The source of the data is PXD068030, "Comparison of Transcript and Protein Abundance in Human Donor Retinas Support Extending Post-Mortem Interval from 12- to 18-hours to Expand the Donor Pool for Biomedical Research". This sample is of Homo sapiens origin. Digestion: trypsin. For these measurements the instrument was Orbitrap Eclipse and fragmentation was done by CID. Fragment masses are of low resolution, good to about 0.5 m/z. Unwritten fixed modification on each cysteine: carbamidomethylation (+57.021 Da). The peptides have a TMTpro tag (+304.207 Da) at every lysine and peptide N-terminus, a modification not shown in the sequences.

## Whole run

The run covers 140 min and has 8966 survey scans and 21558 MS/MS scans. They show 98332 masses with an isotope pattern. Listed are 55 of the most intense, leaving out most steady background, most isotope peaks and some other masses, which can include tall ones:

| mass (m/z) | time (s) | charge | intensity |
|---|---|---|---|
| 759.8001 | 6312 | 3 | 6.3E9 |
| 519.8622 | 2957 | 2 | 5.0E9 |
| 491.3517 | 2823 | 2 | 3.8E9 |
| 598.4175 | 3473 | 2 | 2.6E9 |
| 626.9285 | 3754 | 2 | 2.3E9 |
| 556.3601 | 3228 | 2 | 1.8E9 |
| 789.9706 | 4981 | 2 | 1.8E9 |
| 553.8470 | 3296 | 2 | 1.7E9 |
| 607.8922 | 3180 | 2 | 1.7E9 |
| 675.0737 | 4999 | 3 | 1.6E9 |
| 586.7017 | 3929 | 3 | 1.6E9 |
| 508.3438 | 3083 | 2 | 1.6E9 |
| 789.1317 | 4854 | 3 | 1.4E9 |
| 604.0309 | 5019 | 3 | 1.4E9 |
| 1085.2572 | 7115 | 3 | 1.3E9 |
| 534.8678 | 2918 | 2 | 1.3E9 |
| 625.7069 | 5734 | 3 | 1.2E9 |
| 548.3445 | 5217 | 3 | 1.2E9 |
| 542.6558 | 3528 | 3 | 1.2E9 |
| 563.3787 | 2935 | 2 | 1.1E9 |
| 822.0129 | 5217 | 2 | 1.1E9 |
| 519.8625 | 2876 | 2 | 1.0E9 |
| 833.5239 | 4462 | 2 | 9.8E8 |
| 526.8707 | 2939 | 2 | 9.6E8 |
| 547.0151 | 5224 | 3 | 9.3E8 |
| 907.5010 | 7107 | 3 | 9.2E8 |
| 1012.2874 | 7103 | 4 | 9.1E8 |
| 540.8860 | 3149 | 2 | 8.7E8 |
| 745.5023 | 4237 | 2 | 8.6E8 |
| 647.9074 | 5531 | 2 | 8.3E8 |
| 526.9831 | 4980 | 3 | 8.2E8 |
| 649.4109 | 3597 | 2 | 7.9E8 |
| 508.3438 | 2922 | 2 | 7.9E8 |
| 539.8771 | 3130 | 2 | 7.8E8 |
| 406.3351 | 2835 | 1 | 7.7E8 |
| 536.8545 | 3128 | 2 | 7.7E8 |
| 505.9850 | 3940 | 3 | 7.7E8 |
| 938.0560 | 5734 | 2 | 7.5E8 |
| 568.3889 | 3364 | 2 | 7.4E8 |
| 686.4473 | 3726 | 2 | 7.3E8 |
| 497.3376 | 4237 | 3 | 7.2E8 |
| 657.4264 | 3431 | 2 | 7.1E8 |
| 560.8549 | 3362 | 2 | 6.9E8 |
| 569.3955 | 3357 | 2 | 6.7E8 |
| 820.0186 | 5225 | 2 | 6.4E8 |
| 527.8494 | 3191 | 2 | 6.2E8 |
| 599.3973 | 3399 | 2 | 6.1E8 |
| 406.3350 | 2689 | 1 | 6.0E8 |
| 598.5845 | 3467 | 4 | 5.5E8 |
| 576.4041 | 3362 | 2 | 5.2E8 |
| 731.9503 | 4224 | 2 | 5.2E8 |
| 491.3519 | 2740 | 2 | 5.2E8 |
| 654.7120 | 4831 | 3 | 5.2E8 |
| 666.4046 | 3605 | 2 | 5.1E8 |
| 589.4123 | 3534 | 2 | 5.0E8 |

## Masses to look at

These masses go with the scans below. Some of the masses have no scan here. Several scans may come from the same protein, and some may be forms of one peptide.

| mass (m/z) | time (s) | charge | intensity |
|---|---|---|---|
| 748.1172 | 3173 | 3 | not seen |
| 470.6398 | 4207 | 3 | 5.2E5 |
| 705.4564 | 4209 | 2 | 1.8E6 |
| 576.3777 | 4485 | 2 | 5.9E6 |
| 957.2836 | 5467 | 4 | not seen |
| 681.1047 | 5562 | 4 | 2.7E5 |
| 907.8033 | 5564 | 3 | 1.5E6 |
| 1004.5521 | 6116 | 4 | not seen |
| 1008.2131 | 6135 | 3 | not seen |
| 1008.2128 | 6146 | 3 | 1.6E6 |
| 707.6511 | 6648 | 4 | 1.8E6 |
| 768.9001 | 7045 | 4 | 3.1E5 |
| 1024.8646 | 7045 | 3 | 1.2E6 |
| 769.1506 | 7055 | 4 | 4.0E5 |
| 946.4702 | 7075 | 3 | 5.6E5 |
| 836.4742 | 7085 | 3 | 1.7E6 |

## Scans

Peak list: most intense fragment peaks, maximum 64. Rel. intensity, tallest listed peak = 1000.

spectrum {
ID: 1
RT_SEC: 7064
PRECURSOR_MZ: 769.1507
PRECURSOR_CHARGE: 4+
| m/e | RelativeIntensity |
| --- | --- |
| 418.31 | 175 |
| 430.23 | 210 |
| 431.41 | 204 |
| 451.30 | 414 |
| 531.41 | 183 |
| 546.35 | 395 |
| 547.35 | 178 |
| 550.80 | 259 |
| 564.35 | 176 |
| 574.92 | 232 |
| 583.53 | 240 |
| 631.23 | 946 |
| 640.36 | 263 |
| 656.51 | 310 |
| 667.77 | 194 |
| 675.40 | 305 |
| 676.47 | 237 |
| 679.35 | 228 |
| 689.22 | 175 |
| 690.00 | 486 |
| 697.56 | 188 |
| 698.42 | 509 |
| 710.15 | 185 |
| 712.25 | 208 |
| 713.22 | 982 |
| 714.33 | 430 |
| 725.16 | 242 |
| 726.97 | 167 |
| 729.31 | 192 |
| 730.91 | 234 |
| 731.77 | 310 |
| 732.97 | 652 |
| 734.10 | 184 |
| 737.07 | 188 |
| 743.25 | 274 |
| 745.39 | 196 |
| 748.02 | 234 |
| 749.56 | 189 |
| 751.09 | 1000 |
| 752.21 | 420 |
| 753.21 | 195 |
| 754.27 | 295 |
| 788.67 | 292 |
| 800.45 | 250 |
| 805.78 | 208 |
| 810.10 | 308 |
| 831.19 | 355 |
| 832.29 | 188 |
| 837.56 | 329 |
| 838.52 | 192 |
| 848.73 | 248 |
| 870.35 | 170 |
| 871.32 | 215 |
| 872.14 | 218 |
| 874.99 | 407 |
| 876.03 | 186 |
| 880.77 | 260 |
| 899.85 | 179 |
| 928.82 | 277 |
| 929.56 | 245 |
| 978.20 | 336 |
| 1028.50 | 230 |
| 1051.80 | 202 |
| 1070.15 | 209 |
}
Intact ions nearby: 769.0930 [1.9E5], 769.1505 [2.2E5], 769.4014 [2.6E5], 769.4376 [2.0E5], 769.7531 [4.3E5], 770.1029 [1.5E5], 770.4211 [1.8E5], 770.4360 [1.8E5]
Fragment annotation:
mz,ion
430.23,y4
656.51,y6
713.22,y7
714.33,y7 M+1
749.56,y16 2+
870.35,b4
978.20,y20 2+
1051.80,y21 2+
ID: NQYCTFNDDIQGTASVAVAGLLAALR isolated at M+1
Conf.: 0.75
Other contenders: something else (0.25)

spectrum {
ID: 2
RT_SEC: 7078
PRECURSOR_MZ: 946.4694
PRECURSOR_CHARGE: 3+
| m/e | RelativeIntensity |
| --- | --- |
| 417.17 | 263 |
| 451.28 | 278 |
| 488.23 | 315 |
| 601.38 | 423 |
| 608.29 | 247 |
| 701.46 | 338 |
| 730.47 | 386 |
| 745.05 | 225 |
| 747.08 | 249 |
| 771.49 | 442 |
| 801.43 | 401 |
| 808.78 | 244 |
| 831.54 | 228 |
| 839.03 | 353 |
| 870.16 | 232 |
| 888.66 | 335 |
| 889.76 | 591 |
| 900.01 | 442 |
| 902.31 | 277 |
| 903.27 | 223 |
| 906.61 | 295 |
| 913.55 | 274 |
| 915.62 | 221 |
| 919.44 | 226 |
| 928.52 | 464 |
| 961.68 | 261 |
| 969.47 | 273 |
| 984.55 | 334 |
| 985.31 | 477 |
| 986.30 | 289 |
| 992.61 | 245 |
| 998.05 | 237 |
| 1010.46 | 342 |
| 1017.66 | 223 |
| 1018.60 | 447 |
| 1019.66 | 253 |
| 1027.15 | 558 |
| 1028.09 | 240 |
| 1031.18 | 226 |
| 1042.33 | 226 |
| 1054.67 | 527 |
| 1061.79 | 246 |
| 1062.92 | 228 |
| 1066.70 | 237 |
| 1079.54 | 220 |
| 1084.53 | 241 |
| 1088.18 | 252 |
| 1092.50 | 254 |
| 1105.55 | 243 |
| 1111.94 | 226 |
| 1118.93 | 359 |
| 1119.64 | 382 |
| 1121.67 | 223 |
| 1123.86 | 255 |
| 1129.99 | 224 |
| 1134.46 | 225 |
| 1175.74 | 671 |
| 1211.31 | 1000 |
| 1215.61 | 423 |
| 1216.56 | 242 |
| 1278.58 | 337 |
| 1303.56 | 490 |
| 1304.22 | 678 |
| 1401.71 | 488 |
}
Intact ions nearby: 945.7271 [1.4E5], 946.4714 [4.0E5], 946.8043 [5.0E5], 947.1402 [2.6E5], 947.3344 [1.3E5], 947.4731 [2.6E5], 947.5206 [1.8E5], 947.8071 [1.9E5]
Fragment annotation:
mz,ion
417.17,y4
488.23,y5
601.38,y6
730.47,y7
745.05,b10 2+
771.49,b11-H2O 2+
801.43,y8
808.78,b12 2+
969.47,b6
1054.67,b16 2+
1084.53,b7
1118.93,b17 2+
1175.74,b18 2+
1211.31,b19 2+
1215.61,b8
1216.56,b8 M+1
1278.58,y12
1303.56,b21 2+
1401.71,b9
ID: LYSTSIDMWSAGCIFAELANAGR
Conf.: 0.99

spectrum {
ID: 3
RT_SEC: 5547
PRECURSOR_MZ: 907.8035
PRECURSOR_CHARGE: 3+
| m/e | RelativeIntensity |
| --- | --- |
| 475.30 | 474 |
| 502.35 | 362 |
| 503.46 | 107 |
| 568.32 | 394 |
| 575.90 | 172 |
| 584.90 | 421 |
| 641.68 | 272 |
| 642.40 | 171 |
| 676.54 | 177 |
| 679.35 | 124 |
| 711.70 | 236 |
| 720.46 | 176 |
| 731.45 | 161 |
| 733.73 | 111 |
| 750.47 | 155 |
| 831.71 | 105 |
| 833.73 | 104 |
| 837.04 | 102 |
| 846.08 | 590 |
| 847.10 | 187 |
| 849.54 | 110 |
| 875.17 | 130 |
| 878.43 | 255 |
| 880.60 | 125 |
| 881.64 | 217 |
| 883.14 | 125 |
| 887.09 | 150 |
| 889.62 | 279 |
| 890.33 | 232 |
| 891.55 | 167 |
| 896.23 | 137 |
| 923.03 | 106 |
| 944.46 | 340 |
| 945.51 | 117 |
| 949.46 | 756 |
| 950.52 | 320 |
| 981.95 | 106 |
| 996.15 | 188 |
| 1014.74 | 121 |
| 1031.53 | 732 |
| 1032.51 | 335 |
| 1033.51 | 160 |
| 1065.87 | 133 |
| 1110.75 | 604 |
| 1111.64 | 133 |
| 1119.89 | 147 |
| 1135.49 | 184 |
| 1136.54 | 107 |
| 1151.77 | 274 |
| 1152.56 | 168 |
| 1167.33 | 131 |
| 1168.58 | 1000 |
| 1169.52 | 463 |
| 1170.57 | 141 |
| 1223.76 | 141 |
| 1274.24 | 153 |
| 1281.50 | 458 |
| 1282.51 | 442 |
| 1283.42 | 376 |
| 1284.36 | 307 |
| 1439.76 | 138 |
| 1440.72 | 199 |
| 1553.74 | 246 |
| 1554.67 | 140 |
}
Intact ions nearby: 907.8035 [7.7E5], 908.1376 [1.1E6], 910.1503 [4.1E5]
Fragment annotation:
mz,ion
502.35,y4
503.46,y4 M+1
568.32,b8 2+
584.90,y10 2+
679.35,b4
720.46,y13 2+
731.45,y6
750.47,b5
837.04,b13-H2O 2+
846.08,b13 2+
878.43,b6
880.60,b14-H2O 2+
887.09,y15 2+
889.62,b14 2+
944.46,y8
945.51,y8 M+1
949.46,b7
950.52,b7 M+1
996.15,b16 2+
1031.53,y9
1032.51,y9 M+1
1110.75,b18 2+
1135.49,b8
1136.54,b8 M+1
1151.77,y21 2+
1167.33,b19 2+
1168.58,y10
1169.52,y10 M+1
1223.76,b20 2+
1274.24,b21 2+
1439.76,y13
1440.72,b11
1553.74,b12
1554.67,b12 M+1
ID: DSATAQAWFSAIHSNVNDLLTR
Conf.: 0.99

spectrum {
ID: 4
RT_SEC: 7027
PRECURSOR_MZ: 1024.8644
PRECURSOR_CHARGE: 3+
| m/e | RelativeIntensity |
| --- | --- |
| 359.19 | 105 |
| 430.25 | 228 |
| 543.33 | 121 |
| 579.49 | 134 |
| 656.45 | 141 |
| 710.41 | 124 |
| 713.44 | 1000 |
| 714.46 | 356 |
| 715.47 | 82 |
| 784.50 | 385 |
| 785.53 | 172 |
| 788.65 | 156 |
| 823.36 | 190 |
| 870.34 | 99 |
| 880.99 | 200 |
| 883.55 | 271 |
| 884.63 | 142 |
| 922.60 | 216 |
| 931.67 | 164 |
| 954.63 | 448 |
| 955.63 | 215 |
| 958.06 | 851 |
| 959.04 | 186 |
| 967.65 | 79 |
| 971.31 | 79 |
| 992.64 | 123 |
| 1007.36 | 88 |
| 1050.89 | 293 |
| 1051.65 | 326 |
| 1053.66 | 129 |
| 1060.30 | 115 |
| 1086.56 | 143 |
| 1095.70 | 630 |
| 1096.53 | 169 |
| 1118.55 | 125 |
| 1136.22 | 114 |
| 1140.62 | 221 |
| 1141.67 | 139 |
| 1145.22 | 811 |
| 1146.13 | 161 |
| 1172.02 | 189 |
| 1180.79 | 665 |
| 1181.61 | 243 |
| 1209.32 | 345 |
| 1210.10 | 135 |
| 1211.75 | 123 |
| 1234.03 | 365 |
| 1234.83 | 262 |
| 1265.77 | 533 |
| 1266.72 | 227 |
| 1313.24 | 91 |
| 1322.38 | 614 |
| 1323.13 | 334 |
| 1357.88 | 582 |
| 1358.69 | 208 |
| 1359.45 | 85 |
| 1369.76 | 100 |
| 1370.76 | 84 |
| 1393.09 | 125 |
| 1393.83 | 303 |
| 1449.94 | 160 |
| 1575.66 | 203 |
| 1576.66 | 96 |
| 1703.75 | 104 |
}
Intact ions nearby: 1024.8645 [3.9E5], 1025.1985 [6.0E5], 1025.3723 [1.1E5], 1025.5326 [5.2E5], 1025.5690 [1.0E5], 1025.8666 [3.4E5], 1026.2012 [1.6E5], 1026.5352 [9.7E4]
Fragment annotation:
mz,ion
359.19,y3
430.25,y4
543.33,y5
656.45,y6
710.41,b3
713.44,y7
714.46,y7 M+1
784.50,y8
785.53,y8 M+1
870.34,b4
880.99,b12 2+
883.55,y9
884.63,y9 M+1
922.60,b13-H2O 2+
931.67,b13 2+
954.63,y10
955.63,y10 M+1
958.06,b14-H2O 2+
971.31,b5
1051.65,y21 2+
1053.66,y11
1060.30,b16 2+
1086.56,b17-H2O 2+
1095.70,b17 2+
1118.55,b6
1136.22,b18-H2O 2+
1140.62,y12
1141.67,y12 M+1
1145.22,b18 2+
1180.79,b19 2+
1209.32,b20 2+
1211.75,y13
1265.77,b21 2+
1313.24,b22-H2O 2+
1322.38,b22 2+
1357.88,b23 2+
1369.76,y15
1370.76,y15 M+1
1393.09,b24 2+
1449.94,b25 2+
1575.66,b10
1576.66,b10 M+1
1703.75,b11
ID: NQYCTFNDDIQGTASVAVAGLLAALR
Conf.: 0.99

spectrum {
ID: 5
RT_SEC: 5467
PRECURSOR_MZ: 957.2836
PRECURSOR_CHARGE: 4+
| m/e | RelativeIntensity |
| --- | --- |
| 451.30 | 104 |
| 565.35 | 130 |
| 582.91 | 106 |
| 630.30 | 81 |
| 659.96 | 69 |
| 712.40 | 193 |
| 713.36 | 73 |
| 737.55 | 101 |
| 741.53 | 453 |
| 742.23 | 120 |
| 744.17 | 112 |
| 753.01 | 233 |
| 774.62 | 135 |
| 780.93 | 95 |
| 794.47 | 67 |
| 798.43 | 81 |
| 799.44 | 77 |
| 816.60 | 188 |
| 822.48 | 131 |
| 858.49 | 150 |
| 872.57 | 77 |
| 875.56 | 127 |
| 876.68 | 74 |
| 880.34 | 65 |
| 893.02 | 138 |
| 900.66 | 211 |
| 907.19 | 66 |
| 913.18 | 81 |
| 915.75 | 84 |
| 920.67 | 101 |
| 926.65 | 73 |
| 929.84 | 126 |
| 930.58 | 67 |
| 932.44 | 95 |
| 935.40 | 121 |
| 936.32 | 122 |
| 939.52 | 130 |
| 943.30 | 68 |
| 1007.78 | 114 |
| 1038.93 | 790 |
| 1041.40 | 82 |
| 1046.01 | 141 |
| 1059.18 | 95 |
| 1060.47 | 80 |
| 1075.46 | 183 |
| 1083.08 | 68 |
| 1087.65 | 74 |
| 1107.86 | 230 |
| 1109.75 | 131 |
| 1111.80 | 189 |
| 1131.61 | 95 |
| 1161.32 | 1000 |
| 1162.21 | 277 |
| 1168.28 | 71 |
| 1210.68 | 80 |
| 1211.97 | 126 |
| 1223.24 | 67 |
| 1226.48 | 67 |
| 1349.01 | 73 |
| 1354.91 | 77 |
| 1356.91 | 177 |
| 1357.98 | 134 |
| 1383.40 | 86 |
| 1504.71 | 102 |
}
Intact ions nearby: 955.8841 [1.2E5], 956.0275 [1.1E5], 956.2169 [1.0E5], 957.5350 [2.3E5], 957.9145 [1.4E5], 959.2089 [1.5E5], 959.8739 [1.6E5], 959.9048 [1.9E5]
Fragment annotation:
mz,ion
451.30,y1
565.35,y2
582.91,b5 2+
712.40,y3
713.36,y3 M+1
737.55,b8 2+
753.01,y10 2+
822.48,b10 2+
858.49,y4-NH3
875.56,y4
876.68,y4 M+1
907.19,y13-H2O 2+
1038.93,y15-H2O 2+ or b23 3+
1060.47,y6
1111.80,b15 2+
1131.61,y7
1161.32,b16 2+
1383.40,b20 2+
1504.71,y10
ID: NPTDKPVIGISTYNIVPFEAGQYFNK isolated at M+1
Conf.: 0.99

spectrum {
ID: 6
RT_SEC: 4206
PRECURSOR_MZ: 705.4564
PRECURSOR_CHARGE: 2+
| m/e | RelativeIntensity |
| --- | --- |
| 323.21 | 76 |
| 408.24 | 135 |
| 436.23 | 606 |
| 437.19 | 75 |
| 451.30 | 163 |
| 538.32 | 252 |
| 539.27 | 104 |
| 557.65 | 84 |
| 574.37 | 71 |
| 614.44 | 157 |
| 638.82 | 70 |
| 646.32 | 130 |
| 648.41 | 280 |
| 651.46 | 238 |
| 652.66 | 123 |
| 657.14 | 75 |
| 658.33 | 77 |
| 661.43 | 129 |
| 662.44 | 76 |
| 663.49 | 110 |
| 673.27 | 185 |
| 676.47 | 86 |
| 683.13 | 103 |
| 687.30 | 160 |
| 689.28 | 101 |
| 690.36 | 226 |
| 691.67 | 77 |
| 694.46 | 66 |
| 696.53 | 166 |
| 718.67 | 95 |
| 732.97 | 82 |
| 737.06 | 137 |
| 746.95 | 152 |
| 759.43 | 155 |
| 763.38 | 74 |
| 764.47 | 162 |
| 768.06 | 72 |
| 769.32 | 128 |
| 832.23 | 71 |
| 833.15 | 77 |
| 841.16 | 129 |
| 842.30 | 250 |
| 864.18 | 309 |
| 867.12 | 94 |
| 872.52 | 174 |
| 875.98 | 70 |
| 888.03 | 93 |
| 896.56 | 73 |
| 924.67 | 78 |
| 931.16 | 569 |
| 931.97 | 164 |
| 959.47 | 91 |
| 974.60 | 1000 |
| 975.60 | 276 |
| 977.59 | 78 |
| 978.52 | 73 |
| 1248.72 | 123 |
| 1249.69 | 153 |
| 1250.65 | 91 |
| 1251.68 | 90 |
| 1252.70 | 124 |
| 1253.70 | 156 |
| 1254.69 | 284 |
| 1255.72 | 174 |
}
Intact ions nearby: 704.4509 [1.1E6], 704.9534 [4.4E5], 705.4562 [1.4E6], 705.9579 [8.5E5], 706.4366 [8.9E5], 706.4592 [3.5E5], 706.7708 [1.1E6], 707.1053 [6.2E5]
Fragment annotation:
mz,ion
408.24,a1
436.23,b1
437.19,b1 M+1
451.30,y1
538.32,y2
539.27,y2 M+1
646.32,b3
651.46,y3
652.66,y3 M+1
696.53,prec-H2O 2+
759.43,b4
764.47,y4
872.52,b5
959.47,b6
974.60,y6
975.60,y6 M+1
ID: MPILISK
Conf.: 0.95

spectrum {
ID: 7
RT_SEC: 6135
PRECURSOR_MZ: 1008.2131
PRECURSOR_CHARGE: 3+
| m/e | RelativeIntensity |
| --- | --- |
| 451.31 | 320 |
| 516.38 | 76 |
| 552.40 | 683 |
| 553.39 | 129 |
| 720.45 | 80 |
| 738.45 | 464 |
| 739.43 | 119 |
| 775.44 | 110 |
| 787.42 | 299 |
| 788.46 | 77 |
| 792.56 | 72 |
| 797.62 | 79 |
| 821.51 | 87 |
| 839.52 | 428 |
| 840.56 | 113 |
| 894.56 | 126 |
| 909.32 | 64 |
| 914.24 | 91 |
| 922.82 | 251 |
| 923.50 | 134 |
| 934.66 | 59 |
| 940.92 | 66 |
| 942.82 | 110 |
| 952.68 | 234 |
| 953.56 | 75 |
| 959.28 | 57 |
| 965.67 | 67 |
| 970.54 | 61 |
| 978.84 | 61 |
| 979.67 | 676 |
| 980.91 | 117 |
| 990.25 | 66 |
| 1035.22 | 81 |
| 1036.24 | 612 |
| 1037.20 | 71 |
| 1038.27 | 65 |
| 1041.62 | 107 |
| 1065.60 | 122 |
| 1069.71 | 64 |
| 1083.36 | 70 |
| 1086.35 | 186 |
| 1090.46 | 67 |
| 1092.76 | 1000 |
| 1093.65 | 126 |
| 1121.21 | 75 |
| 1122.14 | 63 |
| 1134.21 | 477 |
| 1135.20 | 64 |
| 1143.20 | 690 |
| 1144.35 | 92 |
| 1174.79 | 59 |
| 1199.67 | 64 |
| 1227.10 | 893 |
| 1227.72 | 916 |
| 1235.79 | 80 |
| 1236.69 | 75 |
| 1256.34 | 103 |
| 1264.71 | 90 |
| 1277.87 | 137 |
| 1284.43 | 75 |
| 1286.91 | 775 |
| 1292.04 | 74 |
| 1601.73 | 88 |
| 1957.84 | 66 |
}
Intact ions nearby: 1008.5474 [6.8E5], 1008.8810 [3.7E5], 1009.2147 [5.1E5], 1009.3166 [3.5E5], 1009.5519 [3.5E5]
Fragment annotation:
mz,ion
451.31,y1
552.40,y2
720.45,y3-H2O
738.45,y3
739.43,y3 M+1
787.42,b4
788.46,b4 M+1
792.56,b11-H2O 2+
821.51,y4-H2O
839.52,y4
840.56,y4 M+1
894.56,b13 2+
914.24,b14-H2O 2+
922.82,b14 2+
934.66,y5-H2O
952.68,y5
953.56,y5 M+1
970.54,b15-H2O 2+
979.67,b15 2+
990.25,y15 2+
1036.24,b16 2+
1065.60,y6
1092.76,b17 2+
1134.21,b18-H2O 2+
1143.20,b18 2+
1277.87,b20-H2O 2+
1286.91,b20 2+
1601.73,b11
1957.84,b15
ID: TFSFPCQQTSLDAGILITWTK
Conf.: 0.99

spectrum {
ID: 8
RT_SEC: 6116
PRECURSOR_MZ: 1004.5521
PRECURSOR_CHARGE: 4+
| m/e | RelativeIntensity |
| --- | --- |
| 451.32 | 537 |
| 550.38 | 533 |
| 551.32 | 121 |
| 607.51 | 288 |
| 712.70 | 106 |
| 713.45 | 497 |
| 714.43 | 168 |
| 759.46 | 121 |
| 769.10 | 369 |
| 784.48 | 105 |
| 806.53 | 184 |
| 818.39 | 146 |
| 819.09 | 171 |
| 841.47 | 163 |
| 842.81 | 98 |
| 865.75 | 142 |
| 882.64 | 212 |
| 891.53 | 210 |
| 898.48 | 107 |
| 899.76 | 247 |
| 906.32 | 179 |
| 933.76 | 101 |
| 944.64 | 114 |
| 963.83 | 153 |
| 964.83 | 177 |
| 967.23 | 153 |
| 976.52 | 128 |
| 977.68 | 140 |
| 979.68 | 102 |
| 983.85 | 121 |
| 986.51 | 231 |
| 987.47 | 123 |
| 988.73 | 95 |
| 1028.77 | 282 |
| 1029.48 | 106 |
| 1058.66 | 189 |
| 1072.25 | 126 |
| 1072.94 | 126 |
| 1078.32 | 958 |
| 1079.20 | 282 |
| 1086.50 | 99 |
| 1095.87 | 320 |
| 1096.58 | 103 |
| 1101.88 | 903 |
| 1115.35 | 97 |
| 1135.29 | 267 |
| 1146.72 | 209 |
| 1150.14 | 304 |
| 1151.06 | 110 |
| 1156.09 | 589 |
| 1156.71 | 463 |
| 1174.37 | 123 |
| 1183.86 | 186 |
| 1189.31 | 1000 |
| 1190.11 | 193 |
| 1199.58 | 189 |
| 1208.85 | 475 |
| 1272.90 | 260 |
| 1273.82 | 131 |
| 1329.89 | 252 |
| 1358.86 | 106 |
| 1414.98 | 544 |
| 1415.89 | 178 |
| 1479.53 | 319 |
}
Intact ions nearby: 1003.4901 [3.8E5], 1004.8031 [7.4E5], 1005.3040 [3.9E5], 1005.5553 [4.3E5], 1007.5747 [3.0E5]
Fragment annotation:
mz,ion
451.32,y1
550.38,y2
551.32,y2 M+1
607.51,b5 2+
712.70,b7 2+
713.45,y3
714.43,y3 M+1
769.10,b8 2+
784.48,y4
841.47,y5
882.64,b10 2+
898.48,y6
1028.77,b12 2+
1058.66,y7
1078.32,b13 2+
1135.29,b14 2+
1208.85,b15 2+
1272.90,b16 2+
1329.89,b17 2+
1414.98,b19 2+
1479.53,b20 2+
ID: LFDTKPLIVQYEVNFQNGIECGGAYVK
Conf.: 0.99

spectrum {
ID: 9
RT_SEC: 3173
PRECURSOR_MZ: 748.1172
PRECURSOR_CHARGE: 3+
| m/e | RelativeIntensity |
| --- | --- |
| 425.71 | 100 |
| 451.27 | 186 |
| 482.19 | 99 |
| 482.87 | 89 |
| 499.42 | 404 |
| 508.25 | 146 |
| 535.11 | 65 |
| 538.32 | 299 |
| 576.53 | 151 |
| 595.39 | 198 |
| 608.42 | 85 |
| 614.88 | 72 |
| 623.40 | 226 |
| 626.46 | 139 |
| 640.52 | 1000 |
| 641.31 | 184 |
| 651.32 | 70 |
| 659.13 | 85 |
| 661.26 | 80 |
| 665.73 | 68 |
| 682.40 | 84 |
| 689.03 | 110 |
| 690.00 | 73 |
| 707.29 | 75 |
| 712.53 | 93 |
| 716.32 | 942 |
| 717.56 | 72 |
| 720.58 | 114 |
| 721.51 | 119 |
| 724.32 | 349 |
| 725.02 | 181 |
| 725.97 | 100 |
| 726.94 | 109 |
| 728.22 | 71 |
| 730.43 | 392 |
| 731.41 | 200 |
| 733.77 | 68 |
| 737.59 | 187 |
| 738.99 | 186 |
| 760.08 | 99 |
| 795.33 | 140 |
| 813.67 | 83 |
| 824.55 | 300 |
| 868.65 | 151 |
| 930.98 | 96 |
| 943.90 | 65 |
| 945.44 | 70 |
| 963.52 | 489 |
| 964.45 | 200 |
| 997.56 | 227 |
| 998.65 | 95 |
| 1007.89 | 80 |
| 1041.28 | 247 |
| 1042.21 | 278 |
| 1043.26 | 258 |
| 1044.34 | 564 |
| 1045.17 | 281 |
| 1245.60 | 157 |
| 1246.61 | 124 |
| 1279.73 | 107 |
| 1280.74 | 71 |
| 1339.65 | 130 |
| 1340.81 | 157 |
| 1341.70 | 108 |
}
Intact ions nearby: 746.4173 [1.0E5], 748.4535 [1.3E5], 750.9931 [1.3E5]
Fragment annotation:
mz,ion
451.27,y1
482.19,y7 2+
499.42,b3 2+
508.25,y2
576.53,b5 2+
595.39,y3
623.40,y10 2+
640.52,b6 2+
689.03,b7 2+
707.29,y4-NH3
724.32,y4
737.59,b1
760.08,b9 2+
795.33,y5
824.55,b10 2+
945.44,y7-H2O
963.52,y7
964.45,y7 M+1
997.56,b3
998.65,b3 M+1
1245.60,y10
1246.61,y10 M+1
1279.73,b6
1280.74,b6 M+1
ID: KLFPGQPAAESGK
Conf.: 0.99

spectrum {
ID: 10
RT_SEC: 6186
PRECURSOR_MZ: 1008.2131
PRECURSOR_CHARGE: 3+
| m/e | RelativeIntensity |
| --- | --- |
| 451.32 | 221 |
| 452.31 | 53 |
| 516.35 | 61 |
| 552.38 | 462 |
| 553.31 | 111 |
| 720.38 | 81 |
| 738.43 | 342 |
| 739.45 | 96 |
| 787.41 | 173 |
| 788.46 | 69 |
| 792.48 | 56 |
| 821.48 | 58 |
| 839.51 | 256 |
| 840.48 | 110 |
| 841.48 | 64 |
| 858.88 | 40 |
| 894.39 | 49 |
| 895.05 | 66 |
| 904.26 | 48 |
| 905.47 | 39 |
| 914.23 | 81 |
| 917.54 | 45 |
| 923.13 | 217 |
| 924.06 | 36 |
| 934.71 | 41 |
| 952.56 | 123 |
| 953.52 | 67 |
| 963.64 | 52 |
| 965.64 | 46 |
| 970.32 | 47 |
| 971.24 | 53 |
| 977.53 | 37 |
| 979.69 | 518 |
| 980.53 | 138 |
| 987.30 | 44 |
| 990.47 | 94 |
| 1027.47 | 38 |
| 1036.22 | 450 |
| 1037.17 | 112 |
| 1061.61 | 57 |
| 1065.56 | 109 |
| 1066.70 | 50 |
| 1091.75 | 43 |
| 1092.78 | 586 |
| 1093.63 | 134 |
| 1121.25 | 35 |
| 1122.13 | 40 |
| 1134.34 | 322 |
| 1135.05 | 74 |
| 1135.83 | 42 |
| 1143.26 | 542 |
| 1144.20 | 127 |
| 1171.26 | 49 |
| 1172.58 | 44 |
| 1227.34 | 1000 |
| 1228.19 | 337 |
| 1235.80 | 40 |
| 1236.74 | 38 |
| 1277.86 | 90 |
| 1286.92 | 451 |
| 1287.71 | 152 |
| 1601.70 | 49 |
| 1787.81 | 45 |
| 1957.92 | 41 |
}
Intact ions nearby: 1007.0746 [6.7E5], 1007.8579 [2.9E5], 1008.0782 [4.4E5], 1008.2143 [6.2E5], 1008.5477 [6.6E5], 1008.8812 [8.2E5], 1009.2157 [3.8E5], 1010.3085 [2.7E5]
The same precursor as scan 7. The peaks in common include scan 7's b20 2+, y1, y2, y3, y4, y5, y6 and y15 2+.
Fragment annotation:
mz,ion
451.32,y1
452.31,y1 M+1
552.38,y2
720.38,y3-H2O
738.43,y3
739.45,y3 M+1
787.41,b4
788.46,b4 M+1
792.48,b11-H2O 2+
821.48,y4-H2O
839.51,y4
840.48,y4 M+1
858.88,b12 2+
894.39,b13 2+
914.23,b14-H2O 2+
923.13,b14 2+
952.56,y5
953.52,y5 M+1
979.69,b15 2+
990.47,y15 2+
1036.22,b16 2+
1065.56,y6
1066.70,y6 M+1
1092.78,b17 2+
1134.34,b18-H2O 2+
1143.26,b18 2+
1172.58,b7
1227.34,b19-H2O 2+
1277.86,b20-H2O 2+
1286.92,b20 2+
1601.70,b11
1787.81,b13
1957.92,b15
ID: TFSFPCQQTSLDAGILITWTK
Conf.: 0.99

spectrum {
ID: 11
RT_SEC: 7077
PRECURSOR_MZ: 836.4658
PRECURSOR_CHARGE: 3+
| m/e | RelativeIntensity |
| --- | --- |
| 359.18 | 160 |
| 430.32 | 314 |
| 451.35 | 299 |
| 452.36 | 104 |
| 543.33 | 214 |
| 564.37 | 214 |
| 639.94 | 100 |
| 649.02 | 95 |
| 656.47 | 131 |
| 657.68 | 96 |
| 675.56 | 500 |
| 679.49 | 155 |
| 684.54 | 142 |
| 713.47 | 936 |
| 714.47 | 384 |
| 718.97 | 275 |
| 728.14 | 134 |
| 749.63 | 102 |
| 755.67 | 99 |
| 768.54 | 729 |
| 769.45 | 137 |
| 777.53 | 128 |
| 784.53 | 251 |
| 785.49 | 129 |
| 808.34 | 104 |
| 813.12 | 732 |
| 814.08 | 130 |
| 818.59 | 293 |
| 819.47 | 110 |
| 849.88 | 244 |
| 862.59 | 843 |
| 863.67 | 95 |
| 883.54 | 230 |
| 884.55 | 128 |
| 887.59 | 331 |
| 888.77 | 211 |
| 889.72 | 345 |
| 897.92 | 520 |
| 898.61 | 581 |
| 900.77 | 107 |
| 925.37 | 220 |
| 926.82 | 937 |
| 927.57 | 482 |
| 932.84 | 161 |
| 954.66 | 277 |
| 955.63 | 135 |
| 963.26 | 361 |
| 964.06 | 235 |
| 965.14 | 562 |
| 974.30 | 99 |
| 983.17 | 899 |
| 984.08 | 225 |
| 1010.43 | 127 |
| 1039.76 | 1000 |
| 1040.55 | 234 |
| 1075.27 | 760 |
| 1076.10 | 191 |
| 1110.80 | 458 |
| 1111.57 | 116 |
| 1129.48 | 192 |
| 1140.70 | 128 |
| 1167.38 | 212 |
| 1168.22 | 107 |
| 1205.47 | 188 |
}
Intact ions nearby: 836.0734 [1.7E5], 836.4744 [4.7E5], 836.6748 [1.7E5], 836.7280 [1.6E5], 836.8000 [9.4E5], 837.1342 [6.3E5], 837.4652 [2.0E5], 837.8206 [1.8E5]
Against scan 4, the neutral mass is about 565.20 Da lighter. Shared peaks include scan 4's y4, y5, y6, y7, y8, y9, y10 and y12. Moved by the same mass, divided by the ion's charge: scan 4's b16 2+ to 777.53 (b12 2+ here), b17 2+ to 813.12 (b13 2+ here), b18 2+ to 862.59 (b14 2+ here), b19 2+ to 897.92 (b15 2+ here), b20 2+ to 926.82 (b16 2+ here).
Fragment annotation:
mz,ion
359.18,y3
430.32,y4
543.33,y5
656.47,y6
713.47,y7
714.47,y7 M+1
718.97,b11-H2O 2+
728.14,b11 2+
749.63,y16 2+
768.54,b12-H2O 2+
777.53,b12 2+
784.53,y8
785.49,y8 M+1
813.12,b13 2+
862.59,b14 2+
883.54,y9
884.55,y9 M+1
897.92,b15 2+
926.82,b16 2+
954.66,y10
955.63,y10 M+1
983.17,b17 2+
1039.76,b18 2+
1075.27,b19 2+
1110.80,b20 2+
1140.70,y12
1167.38,b21 2+
ID: TFNDDIQGTASVAVAGLLAALR
Conf.: 0.90

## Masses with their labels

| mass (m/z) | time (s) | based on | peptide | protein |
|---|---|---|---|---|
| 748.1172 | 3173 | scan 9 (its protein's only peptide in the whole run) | KLFPGQPAAESGK | PTPN13 (rests on one peptide) |
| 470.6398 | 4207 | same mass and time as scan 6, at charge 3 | MPILISK | SNTB1 (or a close relative) |
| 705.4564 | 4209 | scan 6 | MPILISK | SNTB1 (or a close relative) |
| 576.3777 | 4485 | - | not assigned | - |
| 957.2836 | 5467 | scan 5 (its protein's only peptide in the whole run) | NPTDKPVIGISTYNIVPFEAGQYFNK isolated at M+1 | COX11 (rests on one peptide) |
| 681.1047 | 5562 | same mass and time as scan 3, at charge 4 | DSATAQAWFSAIHSNVNDLLTR | SNTB1 |
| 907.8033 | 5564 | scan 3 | DSATAQAWFSAIHSNVNDLLTR | SNTB1 |
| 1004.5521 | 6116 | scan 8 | LFDTKPLIVQYEVNFQNGIECGGAYVK | CANX |
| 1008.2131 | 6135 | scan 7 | TFSFPCQQTSLDAGILITWTK | HK1 |
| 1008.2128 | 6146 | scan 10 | TFSFPCQQTSLDAGILITWTK | HK1 |
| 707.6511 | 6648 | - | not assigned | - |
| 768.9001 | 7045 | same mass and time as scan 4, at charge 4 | NQYCTFNDDIQGTASVAVAGLLAALR | ME1 |
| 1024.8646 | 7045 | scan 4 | NQYCTFNDDIQGTASVAVAGLLAALR | ME1 |
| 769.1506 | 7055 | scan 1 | NQYCTFNDDIQGTASVAVAGLLAALR isolated at M+1 (uncertain) | ME1, if the peptide is right |
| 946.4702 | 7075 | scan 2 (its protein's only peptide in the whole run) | LYSTSIDMWSAGCIFAELANAGR | CDK5 (rests on one peptide) |
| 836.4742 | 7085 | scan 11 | TFNDDIQGTASVAVAGLLAALR | ME1 |

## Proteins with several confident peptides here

- Scans 3 and 6: 2 peptides of Beta-1-syntrophin (SNTB1, Q13884). These scans cover residues 135-141 and 282-303 of its 538 residues. 1 of the peptides could also come from a close relative.
- Scans 4 and 11: 2 peptides of NADP-dependent malic enzyme (ME1, P48163). These scans cover residues 261-286 of its 572 residues. Scan 1 may belong here too.